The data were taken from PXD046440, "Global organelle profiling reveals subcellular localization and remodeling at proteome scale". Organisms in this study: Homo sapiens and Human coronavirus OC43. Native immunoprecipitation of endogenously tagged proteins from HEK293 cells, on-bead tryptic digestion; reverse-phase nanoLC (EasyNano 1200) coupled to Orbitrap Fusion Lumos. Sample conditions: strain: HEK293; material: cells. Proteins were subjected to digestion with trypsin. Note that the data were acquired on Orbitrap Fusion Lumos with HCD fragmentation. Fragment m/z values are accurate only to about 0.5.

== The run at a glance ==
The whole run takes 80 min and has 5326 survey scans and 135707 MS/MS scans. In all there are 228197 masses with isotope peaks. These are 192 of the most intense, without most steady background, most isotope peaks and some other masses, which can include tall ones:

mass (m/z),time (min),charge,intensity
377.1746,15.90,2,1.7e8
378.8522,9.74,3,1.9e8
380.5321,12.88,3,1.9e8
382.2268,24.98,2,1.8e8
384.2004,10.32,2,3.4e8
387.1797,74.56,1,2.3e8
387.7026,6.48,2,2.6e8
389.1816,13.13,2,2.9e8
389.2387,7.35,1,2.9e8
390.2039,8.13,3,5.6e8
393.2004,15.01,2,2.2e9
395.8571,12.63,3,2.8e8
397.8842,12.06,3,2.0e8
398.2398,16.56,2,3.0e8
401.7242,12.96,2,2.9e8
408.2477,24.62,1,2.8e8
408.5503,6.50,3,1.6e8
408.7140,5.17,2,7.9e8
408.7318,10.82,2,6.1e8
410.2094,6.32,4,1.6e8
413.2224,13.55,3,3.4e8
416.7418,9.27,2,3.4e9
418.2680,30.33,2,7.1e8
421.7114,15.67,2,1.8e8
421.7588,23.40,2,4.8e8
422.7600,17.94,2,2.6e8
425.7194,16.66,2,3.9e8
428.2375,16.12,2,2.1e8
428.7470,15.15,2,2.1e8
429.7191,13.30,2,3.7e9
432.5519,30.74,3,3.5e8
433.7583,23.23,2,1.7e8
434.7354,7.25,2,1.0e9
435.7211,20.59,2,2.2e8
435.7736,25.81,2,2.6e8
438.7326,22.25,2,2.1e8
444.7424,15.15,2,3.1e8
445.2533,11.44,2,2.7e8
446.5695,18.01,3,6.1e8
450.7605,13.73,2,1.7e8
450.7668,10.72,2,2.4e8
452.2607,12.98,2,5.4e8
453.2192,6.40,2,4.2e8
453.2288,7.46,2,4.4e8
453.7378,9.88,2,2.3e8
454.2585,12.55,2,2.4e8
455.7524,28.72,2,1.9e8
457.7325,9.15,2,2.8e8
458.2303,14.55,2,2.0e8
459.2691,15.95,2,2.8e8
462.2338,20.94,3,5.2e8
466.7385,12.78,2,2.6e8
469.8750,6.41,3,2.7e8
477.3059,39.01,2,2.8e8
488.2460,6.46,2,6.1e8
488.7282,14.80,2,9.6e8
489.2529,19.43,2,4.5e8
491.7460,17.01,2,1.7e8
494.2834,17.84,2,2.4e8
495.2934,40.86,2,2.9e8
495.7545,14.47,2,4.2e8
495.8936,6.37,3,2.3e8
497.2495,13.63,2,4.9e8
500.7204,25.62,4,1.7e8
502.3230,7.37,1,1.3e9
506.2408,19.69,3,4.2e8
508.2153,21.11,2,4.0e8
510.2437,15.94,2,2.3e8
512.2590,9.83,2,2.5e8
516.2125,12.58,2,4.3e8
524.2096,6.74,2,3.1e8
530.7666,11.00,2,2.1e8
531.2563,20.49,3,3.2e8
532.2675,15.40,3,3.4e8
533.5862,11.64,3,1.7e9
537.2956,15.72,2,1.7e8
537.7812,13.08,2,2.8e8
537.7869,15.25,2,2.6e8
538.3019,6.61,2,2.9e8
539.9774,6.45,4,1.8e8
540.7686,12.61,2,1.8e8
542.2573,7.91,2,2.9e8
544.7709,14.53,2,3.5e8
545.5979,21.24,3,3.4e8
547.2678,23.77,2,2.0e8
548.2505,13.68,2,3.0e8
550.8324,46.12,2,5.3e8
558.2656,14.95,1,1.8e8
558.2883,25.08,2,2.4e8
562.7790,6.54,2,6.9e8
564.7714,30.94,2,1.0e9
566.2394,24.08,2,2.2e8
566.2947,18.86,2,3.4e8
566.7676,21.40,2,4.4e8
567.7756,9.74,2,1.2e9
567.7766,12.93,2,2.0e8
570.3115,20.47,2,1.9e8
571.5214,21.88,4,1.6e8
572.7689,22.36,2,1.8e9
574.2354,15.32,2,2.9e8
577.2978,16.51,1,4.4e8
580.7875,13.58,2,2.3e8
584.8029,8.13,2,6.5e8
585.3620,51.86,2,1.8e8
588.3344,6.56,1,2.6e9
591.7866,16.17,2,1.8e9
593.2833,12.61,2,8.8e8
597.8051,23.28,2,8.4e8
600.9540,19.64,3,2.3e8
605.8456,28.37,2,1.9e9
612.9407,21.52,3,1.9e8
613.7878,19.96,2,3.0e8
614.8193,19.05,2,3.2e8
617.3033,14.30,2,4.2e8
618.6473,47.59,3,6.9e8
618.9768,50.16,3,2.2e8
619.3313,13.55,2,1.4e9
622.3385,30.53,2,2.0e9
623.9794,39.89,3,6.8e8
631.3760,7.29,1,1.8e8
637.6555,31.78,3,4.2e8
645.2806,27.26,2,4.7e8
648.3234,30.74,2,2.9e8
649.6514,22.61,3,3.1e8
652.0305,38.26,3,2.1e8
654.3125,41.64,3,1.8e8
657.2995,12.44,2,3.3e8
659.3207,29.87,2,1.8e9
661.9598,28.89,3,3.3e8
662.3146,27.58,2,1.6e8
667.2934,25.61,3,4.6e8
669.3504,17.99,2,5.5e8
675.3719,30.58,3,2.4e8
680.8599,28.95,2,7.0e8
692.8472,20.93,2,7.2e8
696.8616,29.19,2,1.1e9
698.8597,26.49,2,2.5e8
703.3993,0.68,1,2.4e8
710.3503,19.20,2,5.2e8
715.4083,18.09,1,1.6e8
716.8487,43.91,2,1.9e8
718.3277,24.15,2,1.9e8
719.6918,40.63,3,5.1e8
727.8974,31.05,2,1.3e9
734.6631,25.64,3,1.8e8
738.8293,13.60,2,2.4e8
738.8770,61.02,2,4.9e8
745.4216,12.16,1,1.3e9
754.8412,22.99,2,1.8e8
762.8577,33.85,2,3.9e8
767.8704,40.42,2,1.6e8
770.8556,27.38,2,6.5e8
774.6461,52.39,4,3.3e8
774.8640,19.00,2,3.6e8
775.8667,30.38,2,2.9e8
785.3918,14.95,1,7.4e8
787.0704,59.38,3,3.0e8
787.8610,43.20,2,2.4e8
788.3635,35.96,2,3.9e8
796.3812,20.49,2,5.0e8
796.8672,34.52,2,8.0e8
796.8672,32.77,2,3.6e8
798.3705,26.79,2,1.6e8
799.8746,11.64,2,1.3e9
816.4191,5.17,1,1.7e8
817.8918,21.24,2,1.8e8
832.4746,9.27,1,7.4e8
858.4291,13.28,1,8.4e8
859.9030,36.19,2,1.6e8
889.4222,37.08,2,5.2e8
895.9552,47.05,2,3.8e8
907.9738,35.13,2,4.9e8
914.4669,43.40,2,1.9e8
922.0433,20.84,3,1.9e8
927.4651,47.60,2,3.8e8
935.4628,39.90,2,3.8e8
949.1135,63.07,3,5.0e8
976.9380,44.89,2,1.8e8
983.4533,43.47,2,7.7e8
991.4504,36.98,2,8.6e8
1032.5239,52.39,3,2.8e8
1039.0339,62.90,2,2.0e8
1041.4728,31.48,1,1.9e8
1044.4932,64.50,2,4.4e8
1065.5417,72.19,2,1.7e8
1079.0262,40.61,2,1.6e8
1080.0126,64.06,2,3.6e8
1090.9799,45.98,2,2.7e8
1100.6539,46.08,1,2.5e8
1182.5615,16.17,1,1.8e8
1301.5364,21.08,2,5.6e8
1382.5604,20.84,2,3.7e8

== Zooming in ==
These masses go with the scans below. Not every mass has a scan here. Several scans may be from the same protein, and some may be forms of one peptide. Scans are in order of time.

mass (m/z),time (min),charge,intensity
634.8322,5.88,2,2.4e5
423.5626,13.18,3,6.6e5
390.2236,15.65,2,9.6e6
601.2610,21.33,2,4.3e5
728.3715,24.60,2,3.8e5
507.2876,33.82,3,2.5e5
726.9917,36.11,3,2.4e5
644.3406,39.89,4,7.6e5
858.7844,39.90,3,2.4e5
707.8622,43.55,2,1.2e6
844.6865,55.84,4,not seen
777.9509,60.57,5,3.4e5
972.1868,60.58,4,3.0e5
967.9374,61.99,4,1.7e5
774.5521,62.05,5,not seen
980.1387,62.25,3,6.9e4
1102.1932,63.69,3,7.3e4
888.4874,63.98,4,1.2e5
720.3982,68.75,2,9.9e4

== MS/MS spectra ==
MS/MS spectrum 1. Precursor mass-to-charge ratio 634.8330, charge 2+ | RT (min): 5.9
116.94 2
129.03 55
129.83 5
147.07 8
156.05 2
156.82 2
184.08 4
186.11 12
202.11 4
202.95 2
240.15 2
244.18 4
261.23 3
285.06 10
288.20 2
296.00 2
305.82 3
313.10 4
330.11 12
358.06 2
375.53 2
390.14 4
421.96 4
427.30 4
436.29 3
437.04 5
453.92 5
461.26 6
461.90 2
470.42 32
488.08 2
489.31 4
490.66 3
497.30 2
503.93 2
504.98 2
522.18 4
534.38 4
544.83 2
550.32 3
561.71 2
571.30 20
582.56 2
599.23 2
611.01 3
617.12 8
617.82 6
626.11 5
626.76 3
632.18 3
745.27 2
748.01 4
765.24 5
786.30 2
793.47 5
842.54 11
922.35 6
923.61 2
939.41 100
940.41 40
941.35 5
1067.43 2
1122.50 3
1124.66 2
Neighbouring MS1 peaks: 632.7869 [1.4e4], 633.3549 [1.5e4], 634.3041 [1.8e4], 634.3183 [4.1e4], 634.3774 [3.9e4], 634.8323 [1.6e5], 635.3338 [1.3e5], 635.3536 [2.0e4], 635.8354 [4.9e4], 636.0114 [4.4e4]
Possible peptides: {"[Carbamidomethyl]-SGKPPLQNNEK": "75%"}
Protein: ATP-binding cassette sub-family D member 3 (ABCD3, P28288), if the peptide is right
Peak identities: 939.41 -> y8; 129.03 -> y1-H2O; 940.41 -> y8 M+1; 470.42 -> y8++; 330.11 -> b3; 842.54 -> y7; 147.07 -> y1; 922.35 -> y8-NH3; 765.24 -> b7; 313.10 -> b3-NH3; 390.14 -> y3; 202.11 -> b2; 184.08 -> b2-H2O; 534.38 -> y9++; 427.30 -> b4; 632.18 -> y5; 1122.50 -> b10; 745.27 -> y6; 116.94 -> a1

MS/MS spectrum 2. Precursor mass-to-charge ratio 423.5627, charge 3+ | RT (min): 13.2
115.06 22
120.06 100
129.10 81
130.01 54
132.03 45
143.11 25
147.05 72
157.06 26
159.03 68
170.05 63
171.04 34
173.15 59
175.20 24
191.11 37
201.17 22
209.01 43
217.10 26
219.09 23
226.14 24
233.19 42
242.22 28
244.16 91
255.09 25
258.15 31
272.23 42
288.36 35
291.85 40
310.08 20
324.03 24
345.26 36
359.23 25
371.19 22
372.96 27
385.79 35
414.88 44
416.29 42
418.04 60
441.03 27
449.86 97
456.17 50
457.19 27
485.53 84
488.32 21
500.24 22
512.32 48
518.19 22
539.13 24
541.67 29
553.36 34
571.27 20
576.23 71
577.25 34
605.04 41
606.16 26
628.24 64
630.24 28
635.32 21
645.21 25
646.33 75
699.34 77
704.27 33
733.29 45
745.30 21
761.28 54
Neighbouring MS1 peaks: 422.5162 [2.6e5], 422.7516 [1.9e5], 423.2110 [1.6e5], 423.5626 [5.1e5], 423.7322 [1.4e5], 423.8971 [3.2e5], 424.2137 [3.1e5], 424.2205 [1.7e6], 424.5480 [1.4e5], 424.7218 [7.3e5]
Possible peptides: {"WIAHDTEIRK": "99%"}
Protein: Gigaxonin (GAN, Q9H2C0)
Peak identities: 449.86 -> y7++; 485.53 -> y8++; 646.33 -> y5; 147.05 -> y1; 159.03 -> imm W; 761.28 -> y6; 272.23 -> a2; 416.29 -> y3; 541.67 -> y9++; 324.03 -> y5++ or y8+++; 371.19 -> b3

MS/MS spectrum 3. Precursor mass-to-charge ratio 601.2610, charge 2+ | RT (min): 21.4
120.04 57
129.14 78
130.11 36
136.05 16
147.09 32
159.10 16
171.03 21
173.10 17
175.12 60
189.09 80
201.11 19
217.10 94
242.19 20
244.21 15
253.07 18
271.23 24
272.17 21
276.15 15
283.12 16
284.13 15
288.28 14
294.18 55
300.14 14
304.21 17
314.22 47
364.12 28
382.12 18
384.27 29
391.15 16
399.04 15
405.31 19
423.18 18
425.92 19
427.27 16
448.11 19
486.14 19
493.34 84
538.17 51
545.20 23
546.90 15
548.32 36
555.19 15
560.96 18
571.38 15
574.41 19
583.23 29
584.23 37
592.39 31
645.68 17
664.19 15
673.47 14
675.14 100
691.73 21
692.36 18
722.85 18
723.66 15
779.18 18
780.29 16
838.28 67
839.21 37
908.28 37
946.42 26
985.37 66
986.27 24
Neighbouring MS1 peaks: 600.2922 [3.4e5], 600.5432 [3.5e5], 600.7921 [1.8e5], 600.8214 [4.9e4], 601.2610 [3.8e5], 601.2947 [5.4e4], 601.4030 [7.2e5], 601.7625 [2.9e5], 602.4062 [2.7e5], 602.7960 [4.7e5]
Possible peptides: {"SEFYHDEFK": "99%"}
Protein: Gigaxonin (GAN, Q9H2C0)
Peak identities: 675.14 -> y5; 217.10 -> b2; 493.34 -> y7++; 189.09 -> a2; 838.28 -> y6; 985.37 -> y7; 120.04 -> imm F; 294.18 -> y2; 538.17 -> y4; 839.21 -> y6 M+1; 908.28 -> b7; 147.09 -> y1; 592.39 -> parent-H2O++; 364.12 -> b3; 986.27 -> y7 M+1; 779.18 -> b6; 423.18 -> y3; 136.05 -> imm Y; 664.19 -> b5; 276.15 -> y2-H2O

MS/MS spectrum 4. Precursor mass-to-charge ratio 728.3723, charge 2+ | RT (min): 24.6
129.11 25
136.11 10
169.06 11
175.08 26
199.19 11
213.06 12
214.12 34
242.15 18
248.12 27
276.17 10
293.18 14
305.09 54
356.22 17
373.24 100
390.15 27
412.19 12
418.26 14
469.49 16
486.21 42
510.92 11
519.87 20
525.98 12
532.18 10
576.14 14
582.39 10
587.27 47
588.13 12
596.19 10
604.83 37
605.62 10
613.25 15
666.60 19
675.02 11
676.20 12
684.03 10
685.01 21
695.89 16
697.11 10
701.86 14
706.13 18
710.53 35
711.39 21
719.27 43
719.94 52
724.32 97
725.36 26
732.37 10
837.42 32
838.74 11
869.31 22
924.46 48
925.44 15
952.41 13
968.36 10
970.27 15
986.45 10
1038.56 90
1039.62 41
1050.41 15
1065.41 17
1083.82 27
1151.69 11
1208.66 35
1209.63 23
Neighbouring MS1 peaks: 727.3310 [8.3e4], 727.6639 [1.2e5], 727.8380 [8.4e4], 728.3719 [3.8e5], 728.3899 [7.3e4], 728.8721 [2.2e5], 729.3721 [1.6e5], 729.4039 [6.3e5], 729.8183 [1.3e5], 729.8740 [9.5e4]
Possible peptides: {"SC[Carbamidomethyl]GINSLHTLPTR": "99%"}
Protein: tRNA (34-2'-O)-methyltransferase regulator WDR6 (WDR6, Q9NNW5)
Peak identities: 373.24 -> y3; 724.32 -> y6; 1038.56 -> y9; 305.09 -> b3; 924.46 -> y8; 587.27 -> y5; 719.27 -> parent-H2O++; 486.21 -> y4; 1039.62 -> y9 M+1; 604.83 -> y11++; 1208.66 -> y11; 837.42 -> y7; 390.15 -> a4; 248.12 -> b2; 175.08 -> y1; 725.36 -> y6 M+1; 1209.63 -> y11 M+1; 869.31 -> b8; 685.01 -> y12++; 519.87 -> y9++; 1065.41 -> b10-H2O; 925.44 -> y8 M+1; 970.27 -> b9; 418.26 -> b4; 952.41 -> b9-H2O; 588.13 -> y5 M+1; 1151.69 -> y10; 276.17 -> y2; 732.37 -> b7; 532.18 -> b5

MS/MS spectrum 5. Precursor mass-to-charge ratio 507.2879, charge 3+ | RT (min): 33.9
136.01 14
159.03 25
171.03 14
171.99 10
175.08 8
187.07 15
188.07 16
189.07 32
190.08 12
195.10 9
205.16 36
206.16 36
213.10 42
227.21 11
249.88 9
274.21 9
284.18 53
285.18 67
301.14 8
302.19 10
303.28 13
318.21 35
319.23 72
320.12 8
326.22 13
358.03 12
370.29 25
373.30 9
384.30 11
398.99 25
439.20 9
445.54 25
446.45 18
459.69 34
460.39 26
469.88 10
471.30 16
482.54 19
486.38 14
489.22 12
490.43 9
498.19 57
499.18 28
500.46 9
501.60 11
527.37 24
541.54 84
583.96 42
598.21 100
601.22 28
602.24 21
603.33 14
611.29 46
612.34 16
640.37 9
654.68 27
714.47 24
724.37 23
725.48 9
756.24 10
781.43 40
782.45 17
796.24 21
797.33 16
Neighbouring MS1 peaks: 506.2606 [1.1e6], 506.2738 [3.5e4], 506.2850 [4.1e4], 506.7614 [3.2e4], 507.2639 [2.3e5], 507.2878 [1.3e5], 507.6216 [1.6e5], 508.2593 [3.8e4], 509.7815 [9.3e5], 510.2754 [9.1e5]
Possible peptides: {"RVQNLLGHYLIHG": "99%"}
Protein: tRNA (34-2'-O)-methyltransferase regulator WDR6 (WDR6, Q9NNW5)
Peak identities: 598.21 -> b10++; 541.54 -> b9++; 498.19 -> b4; 611.29 -> b5; 213.10 -> y2; 781.43 -> b7; 459.69 -> b8++; 654.68 -> b11++; 370.29 -> y6++; 398.99 -> y7++ or b10+++; 724.37 -> b6; 796.24 -> y7; 782.45 -> b7 M+1; 612.34 -> b5 M+1; 136.01 -> imm Y; 326.22 -> y3; 384.30 -> b3; 249.88 -> b4++; 439.20 -> y4; 725.48 -> b6 M+1

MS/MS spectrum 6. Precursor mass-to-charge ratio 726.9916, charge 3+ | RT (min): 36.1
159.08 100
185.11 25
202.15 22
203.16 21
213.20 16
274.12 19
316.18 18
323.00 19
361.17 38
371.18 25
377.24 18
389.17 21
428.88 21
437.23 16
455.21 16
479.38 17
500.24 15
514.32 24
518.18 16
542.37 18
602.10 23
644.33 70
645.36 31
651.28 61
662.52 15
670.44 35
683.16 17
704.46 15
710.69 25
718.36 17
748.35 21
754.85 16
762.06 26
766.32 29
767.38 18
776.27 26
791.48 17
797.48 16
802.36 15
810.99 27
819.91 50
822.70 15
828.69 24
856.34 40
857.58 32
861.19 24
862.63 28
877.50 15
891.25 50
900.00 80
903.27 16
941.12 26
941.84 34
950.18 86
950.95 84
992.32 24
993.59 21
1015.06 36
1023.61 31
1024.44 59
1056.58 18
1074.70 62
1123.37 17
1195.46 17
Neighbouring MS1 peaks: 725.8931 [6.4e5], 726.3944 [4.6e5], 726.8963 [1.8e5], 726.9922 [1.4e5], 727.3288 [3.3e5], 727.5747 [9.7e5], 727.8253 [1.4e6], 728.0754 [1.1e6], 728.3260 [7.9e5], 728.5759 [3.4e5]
Possible peptides: {"AEM[Oxidation]HC[Carbamidomethyl]FSIMVTPDPSTPSR": "90%", "AEMHC[Carbamidomethyl]FSIM[Oxidation]VTPDPSTPSR": "5%"}
Protein: tRNA (34-2'-O)-methyltransferase regulator WDR6 (WDR6, Q9NNW5)
Peak identities under the best match: 644.33 -> y6; 651.28 -> y12++; 856.34 -> y8; 645.36 -> y6 M+1; 710.69 -> b12++; 992.32 -> b8; 428.88 -> y8++; 323.00 -> y6++ or b5++; 274.12 -> y5++; 1056.58 -> y10; 479.38 -> y9++; 1123.37 -> b9; 662.52 -> b11++

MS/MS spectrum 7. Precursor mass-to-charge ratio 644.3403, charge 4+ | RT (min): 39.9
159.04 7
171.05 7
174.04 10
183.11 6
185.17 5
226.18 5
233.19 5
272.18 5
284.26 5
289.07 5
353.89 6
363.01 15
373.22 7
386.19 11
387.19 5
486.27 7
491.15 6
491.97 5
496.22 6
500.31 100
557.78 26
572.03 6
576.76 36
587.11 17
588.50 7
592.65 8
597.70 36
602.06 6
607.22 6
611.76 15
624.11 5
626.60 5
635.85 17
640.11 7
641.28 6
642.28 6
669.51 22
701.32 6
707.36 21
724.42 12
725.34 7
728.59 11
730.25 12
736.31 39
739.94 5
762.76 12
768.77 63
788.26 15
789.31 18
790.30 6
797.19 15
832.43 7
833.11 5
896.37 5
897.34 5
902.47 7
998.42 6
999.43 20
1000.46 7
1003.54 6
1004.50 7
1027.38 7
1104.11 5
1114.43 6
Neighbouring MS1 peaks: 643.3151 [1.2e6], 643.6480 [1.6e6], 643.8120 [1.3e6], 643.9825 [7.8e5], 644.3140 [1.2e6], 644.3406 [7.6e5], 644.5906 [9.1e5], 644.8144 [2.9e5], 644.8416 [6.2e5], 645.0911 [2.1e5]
Against scan 4, the neutral mass is about 1118.60 Da heavier. Recurring here: scan 4's y3, y4, y5 and y6.
Possible peptides: {"LGTPSLTLQAHSC[Carbamidomethyl]GINSLHTLPTR": "99%"}
Protein: tRNA (34-2'-O)-methyltransferase regulator WDR6 (WDR6, Q9NNW5)
Peak identities: 768.77 -> b15++ or y21+++; 736.31 -> y20+++; 576.76 -> y10++; 669.51 -> y18+++; 707.36 -> y6-NH3 or y19+++; 635.85 -> y17+++; 587.11 -> y5; 363.01 -> y6++; 788.26 -> y14-H2O++ or y14-NH3++; 797.19 -> y14++; 730.25 -> y20-H2O+++; 724.42 -> y6; 728.59 -> y13++; 373.22 -> y3; 486.27 -> y4; 171.05 -> b2; 725.34 -> y6 M+1; 832.43 -> y15++; 1003.54 -> y18++; 272.18 -> b3; 896.37 -> y16++

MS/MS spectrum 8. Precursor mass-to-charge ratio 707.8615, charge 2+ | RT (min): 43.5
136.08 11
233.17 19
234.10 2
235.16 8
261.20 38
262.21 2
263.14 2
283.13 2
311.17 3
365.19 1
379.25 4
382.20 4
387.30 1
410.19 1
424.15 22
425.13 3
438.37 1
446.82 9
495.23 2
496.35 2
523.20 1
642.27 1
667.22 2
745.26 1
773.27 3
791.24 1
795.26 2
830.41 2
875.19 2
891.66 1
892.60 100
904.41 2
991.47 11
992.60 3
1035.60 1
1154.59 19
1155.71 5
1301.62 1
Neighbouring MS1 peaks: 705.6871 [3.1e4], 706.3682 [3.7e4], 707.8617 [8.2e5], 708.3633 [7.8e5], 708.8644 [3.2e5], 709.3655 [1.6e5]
Possible peptides: {"LFYVPQRPYMT": "99%"}
Protein: ATP-binding cassette sub-family D member 3 (ABCD3, P28288)
Peak identities: 892.60 -> y7; 261.20 -> b2; 424.15 -> b3; 233.17 -> a2; 1154.59 -> y9; 991.47 -> y8; 136.08 -> imm Y; 446.82 -> y7++; 1155.71 -> y9 M+1; 425.13 -> b3 M+1; 992.60 -> y8 M+1; 495.23 -> a4

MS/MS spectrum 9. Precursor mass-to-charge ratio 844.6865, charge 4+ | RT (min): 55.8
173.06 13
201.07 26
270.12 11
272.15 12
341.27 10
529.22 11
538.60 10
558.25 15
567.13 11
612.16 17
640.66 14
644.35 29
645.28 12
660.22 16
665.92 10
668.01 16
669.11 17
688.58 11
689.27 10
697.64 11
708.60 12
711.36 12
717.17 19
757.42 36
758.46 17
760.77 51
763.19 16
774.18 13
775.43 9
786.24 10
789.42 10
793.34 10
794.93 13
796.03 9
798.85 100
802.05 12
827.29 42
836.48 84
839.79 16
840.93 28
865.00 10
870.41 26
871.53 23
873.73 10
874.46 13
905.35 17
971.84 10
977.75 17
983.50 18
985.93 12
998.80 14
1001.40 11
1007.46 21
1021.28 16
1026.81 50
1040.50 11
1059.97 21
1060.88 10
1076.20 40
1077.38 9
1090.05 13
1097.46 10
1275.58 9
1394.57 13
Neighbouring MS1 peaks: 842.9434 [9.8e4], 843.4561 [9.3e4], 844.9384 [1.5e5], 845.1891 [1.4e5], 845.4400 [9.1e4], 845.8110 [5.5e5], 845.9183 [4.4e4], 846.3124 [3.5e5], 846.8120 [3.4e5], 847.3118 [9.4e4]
Possible peptides: {"AEVFNALDDDREPRPSLSHENLLINELIR": "90%"}
Protein: Centrosomal protein 20 (CEP20, Q96NB1)
Peak identities: 836.48 -> b22+++; 760.77 -> b20+++; 757.42 -> y6; 644.35 -> y5; 201.07 -> b2; 870.41 -> y7; 1007.46 -> b18++; 983.50 -> y8; 758.46 -> y6 M+1; 668.01 -> y17+++; 874.46 -> y15++; 173.06 -> a2; 272.15 -> a3; 645.28 -> y5 M+1; 270.12 -> y2-H2O

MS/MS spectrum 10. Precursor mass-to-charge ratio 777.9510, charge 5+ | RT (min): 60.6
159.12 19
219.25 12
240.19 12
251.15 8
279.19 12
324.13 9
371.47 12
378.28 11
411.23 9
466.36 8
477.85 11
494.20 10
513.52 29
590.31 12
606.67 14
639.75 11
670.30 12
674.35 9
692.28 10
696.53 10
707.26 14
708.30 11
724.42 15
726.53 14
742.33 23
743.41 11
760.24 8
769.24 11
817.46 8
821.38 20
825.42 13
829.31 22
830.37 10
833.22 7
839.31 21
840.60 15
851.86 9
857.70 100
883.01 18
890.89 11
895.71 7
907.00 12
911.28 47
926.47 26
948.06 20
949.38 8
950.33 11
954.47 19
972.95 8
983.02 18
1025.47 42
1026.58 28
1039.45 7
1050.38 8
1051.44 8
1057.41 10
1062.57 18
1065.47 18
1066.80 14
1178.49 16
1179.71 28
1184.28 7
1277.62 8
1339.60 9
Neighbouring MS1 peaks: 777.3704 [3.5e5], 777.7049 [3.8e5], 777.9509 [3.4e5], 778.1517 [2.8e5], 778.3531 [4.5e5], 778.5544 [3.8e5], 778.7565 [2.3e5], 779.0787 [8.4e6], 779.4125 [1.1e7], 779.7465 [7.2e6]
Possible peptides: {"LGHGEPTFMNSTVFHVPDVADM[Oxidation]DC[Carbamidomethyl]WPVSPEFGHR selected as M+1": "85%"}
Protein: tRNA (34-2'-O)-methyltransferase regulator WDR6 (WDR6, Q9NNW5)
Peak identities: 911.28 -> y8-NH3; 1025.47 -> y9; 1026.58 -> y9 M+1; 926.47 -> b17++; 742.33 -> y6; 829.31 -> y7; 839.31 -> b8; 821.38 -> b8-H2O; 159.12 -> imm W; 743.41 -> y6 M+1; 830.37 -> y7 M+1; 494.20 -> b5; 692.28 -> b7; 674.35 -> b7-H2O; 817.46 -> y13++; 760.24 -> b14++; 1184.28 -> y20++

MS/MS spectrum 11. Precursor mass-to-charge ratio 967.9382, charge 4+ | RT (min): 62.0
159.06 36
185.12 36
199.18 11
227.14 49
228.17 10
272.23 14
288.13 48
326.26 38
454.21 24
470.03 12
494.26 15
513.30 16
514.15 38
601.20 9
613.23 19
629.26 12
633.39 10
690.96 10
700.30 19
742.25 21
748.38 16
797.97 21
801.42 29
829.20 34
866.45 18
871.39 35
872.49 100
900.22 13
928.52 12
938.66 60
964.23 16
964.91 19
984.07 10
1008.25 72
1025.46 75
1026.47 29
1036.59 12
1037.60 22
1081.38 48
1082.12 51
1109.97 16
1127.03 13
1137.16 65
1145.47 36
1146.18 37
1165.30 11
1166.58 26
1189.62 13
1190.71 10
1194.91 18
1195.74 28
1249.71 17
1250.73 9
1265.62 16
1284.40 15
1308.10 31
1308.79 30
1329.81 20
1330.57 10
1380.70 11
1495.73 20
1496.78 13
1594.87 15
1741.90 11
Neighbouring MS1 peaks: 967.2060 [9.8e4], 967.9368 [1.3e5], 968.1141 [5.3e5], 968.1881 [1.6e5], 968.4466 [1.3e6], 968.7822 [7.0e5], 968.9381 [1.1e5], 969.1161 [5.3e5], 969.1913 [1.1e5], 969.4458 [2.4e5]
Possible peptides: {"LGHGEPTFMNSTVFHVPDVADMDC[Carbamidomethyl]WPVSPEFGHR": "90%"}
Protein: tRNA (34-2'-O)-methyltransferase regulator WDR6 (WDR6, Q9NNW5)
Peak identities: 1025.46 -> y9; 185.12 -> y3++; 159.06 -> imm W; 829.20 -> y7; 1026.47 -> y9 M+1; 742.25 -> y6; 1329.81 -> b24++; 866.45 -> y22+++; 1249.71 -> y21++ or b23++; 513.30 -> y9++; 494.26 -> b5; 900.22 -> y23+++; 928.52 -> y8; 1741.90 -> b31-H2O++; 984.07 -> b18++

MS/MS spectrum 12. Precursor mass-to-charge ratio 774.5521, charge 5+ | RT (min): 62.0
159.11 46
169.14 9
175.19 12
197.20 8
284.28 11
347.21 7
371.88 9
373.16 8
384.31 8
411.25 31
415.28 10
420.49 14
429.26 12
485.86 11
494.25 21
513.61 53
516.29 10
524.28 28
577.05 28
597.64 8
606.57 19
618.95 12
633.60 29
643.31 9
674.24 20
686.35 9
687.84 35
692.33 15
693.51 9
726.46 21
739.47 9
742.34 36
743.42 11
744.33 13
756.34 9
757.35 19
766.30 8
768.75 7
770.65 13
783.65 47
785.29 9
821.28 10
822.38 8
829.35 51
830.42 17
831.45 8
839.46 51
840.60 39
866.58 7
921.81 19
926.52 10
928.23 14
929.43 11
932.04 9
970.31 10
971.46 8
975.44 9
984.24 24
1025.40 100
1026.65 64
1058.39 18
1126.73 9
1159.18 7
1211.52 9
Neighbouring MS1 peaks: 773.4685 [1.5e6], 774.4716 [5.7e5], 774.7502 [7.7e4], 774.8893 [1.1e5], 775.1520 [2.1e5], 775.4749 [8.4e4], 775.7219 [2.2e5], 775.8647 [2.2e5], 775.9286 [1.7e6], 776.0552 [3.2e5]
The same neutral mass as scan 11, in a different charge state and at about the same time. Shared peaks include that scan's b5, b18++, y6, y7, y9 and y22+++.
Possible peptides: {"LGHGEPTFMNSTVFHVPDVADMDC[Carbamidomethyl]WPVSPEFGHR": "99%"}
Protein: tRNA (34-2'-O)-methyltransferase regulator WDR6 (WDR6, Q9NNW5)
Peak identities: 1025.40 -> y9; 839.46 -> b8; 829.35 -> y7; 159.11 -> imm W; 742.34 -> y6; 984.24 -> b18++; 494.25 -> b5; 674.24 -> b7-H2O; 1058.39 -> y18++; 830.42 -> y7 M+1; 692.33 -> b7; 420.49 -> b8++; 175.19 -> y1; 743.42 -> y6 M+1; 485.86 -> b9++; 926.52 -> b17++; 970.31 -> b9; 821.28 -> b8-H2O; 415.28 -> y7++; 516.29 -> y4; 686.35 -> b13++ or y11++; 1126.73 -> b21++; 1211.52 -> y10; 693.51 -> b7 M+1; 371.88 -> y6++; 971.46 -> b9 M+1; 347.21 -> b4-H2O; 866.58 -> y22+++

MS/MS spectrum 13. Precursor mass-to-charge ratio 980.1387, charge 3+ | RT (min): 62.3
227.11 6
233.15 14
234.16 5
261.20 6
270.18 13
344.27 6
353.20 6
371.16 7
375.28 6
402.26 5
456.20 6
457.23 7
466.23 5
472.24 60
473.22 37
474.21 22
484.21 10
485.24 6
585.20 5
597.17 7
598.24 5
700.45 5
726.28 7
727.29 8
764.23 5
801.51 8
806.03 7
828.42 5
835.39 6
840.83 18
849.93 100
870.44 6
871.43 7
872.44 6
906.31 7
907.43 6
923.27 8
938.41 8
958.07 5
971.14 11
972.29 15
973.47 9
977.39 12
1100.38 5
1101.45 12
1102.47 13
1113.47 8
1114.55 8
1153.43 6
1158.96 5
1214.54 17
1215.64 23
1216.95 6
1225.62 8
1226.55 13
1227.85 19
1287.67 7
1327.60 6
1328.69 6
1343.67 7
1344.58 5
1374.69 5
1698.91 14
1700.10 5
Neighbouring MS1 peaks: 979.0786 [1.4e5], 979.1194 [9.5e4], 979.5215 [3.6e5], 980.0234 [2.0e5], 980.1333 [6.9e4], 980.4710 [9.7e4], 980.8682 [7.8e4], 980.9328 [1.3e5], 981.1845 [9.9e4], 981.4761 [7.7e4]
Possible peptides: {"YM[Oxidation]SLAVC[Carbamidomethyl]ELDQPGLGPLVAAAC[Carbamidomethyl]SDGAVR selected as M+2": "65%"}
Protein: tRNA (34-2'-O)-methyltransferase regulator WDR6 (WDR6, Q9NNW5), if the peptide is right
Peak identities: 977.39 -> y10; 906.31 -> y9; 1287.67 -> b25-H2O++; 1343.67 -> y14; 806.03 -> y17++; 835.39 -> y8; 402.26 -> y4; 1344.58 -> y14 M+1; 764.23 -> y7

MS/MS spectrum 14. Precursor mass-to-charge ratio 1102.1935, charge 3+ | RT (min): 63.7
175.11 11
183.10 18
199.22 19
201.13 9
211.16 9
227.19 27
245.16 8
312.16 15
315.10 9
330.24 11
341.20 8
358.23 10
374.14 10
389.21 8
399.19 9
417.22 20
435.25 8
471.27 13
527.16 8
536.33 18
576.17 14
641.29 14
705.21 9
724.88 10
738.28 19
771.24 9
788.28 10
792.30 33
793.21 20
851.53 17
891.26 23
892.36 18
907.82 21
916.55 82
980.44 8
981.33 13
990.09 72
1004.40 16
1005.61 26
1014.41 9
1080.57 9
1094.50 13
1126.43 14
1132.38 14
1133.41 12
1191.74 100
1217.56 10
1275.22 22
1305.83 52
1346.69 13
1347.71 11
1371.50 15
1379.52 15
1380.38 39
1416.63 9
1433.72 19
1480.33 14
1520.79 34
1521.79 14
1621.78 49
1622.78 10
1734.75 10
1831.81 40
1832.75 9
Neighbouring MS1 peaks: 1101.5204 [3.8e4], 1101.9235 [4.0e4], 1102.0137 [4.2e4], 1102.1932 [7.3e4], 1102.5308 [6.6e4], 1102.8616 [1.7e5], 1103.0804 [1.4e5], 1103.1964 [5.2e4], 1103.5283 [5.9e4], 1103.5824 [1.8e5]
Possible peptides: {"FSISLPLPDHADISNC[Carbamidomethyl]GNSFQLVSEGASWR": "90%"}
Protein: Protein FAM53C (FAM53C, Q9NYF3)
Peak identities: 792.30 -> y7; 891.26 -> y8; 793.21 -> y7 M+1; 417.22 -> b4-H2O; 1004.40 -> y9; 1379.52 -> y25++; 576.17 -> y5; 1132.38 -> y10; 1133.41 -> y10 M+1; 175.11 -> y1; 330.24 -> b3-H2O; 705.21 -> y6; 980.44 -> y27-H2O+++; 435.25 -> b4

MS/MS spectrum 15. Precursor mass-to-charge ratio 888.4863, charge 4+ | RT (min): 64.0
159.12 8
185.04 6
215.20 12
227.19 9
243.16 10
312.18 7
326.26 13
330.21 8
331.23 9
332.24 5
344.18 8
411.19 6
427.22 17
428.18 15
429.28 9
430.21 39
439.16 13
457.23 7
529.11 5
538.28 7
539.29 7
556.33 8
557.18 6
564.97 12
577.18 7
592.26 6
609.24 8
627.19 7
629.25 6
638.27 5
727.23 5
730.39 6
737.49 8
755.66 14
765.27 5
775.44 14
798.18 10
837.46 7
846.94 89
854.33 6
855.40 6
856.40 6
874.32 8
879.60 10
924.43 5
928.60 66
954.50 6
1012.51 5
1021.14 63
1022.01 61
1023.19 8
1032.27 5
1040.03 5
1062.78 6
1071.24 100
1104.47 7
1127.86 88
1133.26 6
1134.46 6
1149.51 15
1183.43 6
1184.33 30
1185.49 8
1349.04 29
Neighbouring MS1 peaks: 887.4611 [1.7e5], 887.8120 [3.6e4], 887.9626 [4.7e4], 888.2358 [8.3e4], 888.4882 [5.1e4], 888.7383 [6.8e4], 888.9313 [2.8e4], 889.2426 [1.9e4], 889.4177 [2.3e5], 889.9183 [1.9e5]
Possible peptides: {"ELTIVAGAVSNQLLVWYPATALADN[Deamidated]KPVAPDRR selected as M+1": "90%"}
Protein: tRNA (34-2'-O)-methyltransferase regulator WDR6 (WDR6, Q9NNW5)
Peak identities: 1071.24 -> y19++; 846.94 -> y16++; 1127.86 -> y20++; 928.60 -> y17++; 1021.14 -> y18++; 1184.33 -> y21++; 1349.04 -> y24++; 439.16 -> b4-H2O; 326.26 -> b3-H2O; 564.97 -> y16+++; 215.20 -> a2; 243.16 -> b2; 331.23 -> y2; 159.12 -> imm W; 556.33 -> b5; 737.49 -> b8-H2O; 344.18 -> b3; 538.28 -> b5-H2O; 457.23 -> b4; 627.19 -> b6; 854.33 -> b9; 1012.51 -> y18-H2O++

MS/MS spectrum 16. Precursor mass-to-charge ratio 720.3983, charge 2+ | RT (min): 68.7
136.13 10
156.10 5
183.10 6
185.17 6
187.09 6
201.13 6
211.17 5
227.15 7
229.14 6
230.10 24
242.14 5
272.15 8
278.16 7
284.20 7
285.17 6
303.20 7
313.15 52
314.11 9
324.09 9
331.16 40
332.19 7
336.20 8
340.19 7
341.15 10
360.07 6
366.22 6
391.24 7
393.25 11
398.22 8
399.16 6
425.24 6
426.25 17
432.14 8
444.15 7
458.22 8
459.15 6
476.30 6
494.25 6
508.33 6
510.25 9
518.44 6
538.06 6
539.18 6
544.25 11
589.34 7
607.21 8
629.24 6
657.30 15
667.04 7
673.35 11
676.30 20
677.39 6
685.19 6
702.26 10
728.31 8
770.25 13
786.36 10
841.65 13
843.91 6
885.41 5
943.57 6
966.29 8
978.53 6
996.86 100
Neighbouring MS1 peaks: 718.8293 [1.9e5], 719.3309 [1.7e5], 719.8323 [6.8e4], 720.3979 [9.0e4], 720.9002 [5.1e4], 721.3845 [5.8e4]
Possible peptides: {"DNTIPLLYGILAH": "99%"}
Protein: Centrosomal protein 20 (CEP20, Q96NB1)
Peak identities: 313.15 -> b3-H2O; 331.16 -> b3; 230.10 -> b2; 426.25 -> b4-H2O; 673.35 -> y6; 786.36 -> y7; 136.13 -> imm Y; 510.25 -> y5; 303.20 -> a3; 444.15 -> b4; 227.15 -> y2; 340.19 -> y3; 156.10 -> y1

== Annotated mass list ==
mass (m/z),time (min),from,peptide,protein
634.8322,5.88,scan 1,[Carbamidomethyl]-SGKPPLQNNEK (uncertain),"ABCD3, if the peptide is right"
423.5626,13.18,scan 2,WIAHDTEIRK,GAN
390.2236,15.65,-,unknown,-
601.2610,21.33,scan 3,SEFYHDEFK,GAN
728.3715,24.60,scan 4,SC[Carbamidomethyl]GINSLHTLPTR,WDR6
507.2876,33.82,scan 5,RVQNLLGHYLIHG,WDR6
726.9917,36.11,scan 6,AEM[Oxidation]HC[Carbamidomethyl]FSIMVTPDPSTPSR (site uncertain),WDR6
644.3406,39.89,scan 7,LGTPSLTLQAHSC[Carbamidomethyl]GINSLHTLPTR,WDR6
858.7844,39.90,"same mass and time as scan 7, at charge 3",LGTPSLTLQAHSC[Carbamidomethyl]GINSLHTLPTR,WDR6
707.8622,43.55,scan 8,LFYVPQRPYMT,ABCD3
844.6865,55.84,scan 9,AEVFNALDDDREPRPSLSHENLLINELIR,CEP20
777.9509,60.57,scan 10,LGHGEPTFMNSTVFHVPDVADM[Oxidation]DC[Carbamidomethyl]WPVSPEFGHR selected as M+1,WDR6
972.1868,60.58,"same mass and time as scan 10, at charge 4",LGHGEPTFMNSTVFHVPDVADM[Oxidation]DC[Carbamidomethyl]WPVSPEFGHR selected as M+1,WDR6
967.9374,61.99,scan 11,LGHGEPTFMNSTVFHVPDVADMDC[Carbamidomethyl]WPVSPEFGHR,WDR6
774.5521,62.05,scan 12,LGHGEPTFMNSTVFHVPDVADMDC[Carbamidomethyl]WPVSPEFGHR,WDR6
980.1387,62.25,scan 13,YM[Oxidation]SLAVC[Carbamidomethyl]ELDQPGLGPLVAAAC[Carbamidomethyl]SDGAVR selected as M+2 (uncertain),"WDR6, if the peptide is right"
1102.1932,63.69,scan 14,FSISLPLPDHADISNC[Carbamidomethyl]GNSFQLVSEGASWR,FAM53C
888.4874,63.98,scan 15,ELTIVAGAVSNQLLVWYPATALADN[Deamidated]KPVAPDRR selected as M+1,WDR6
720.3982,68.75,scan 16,DNTIPLLYGILAH,CEP20

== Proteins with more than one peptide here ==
- Scans 2 and 3: 2 peptides of Gigaxonin (GAN, Q9H2C0). These scans cover residues 202-211 and 492-500 of its 597 residues.
- Scans 4, 5, 6, 7, 10, 11, 12 and 15: 6 peptides of tRNA (34-2'-O)-methyltransferase regulator WDR6 (WDR6, Q9NNW5). These scans cover residues 55-67, 172-204, 809-827, 969-992 and 1073-1106 of its 1121 residues. Scan 13 may belong here too.
- Scans 9 and 16: 2 peptides of Centrosomal protein 20 (CEP20, Q96NB1). These scans cover residues 30-58 and 101-113 of its 174 residues.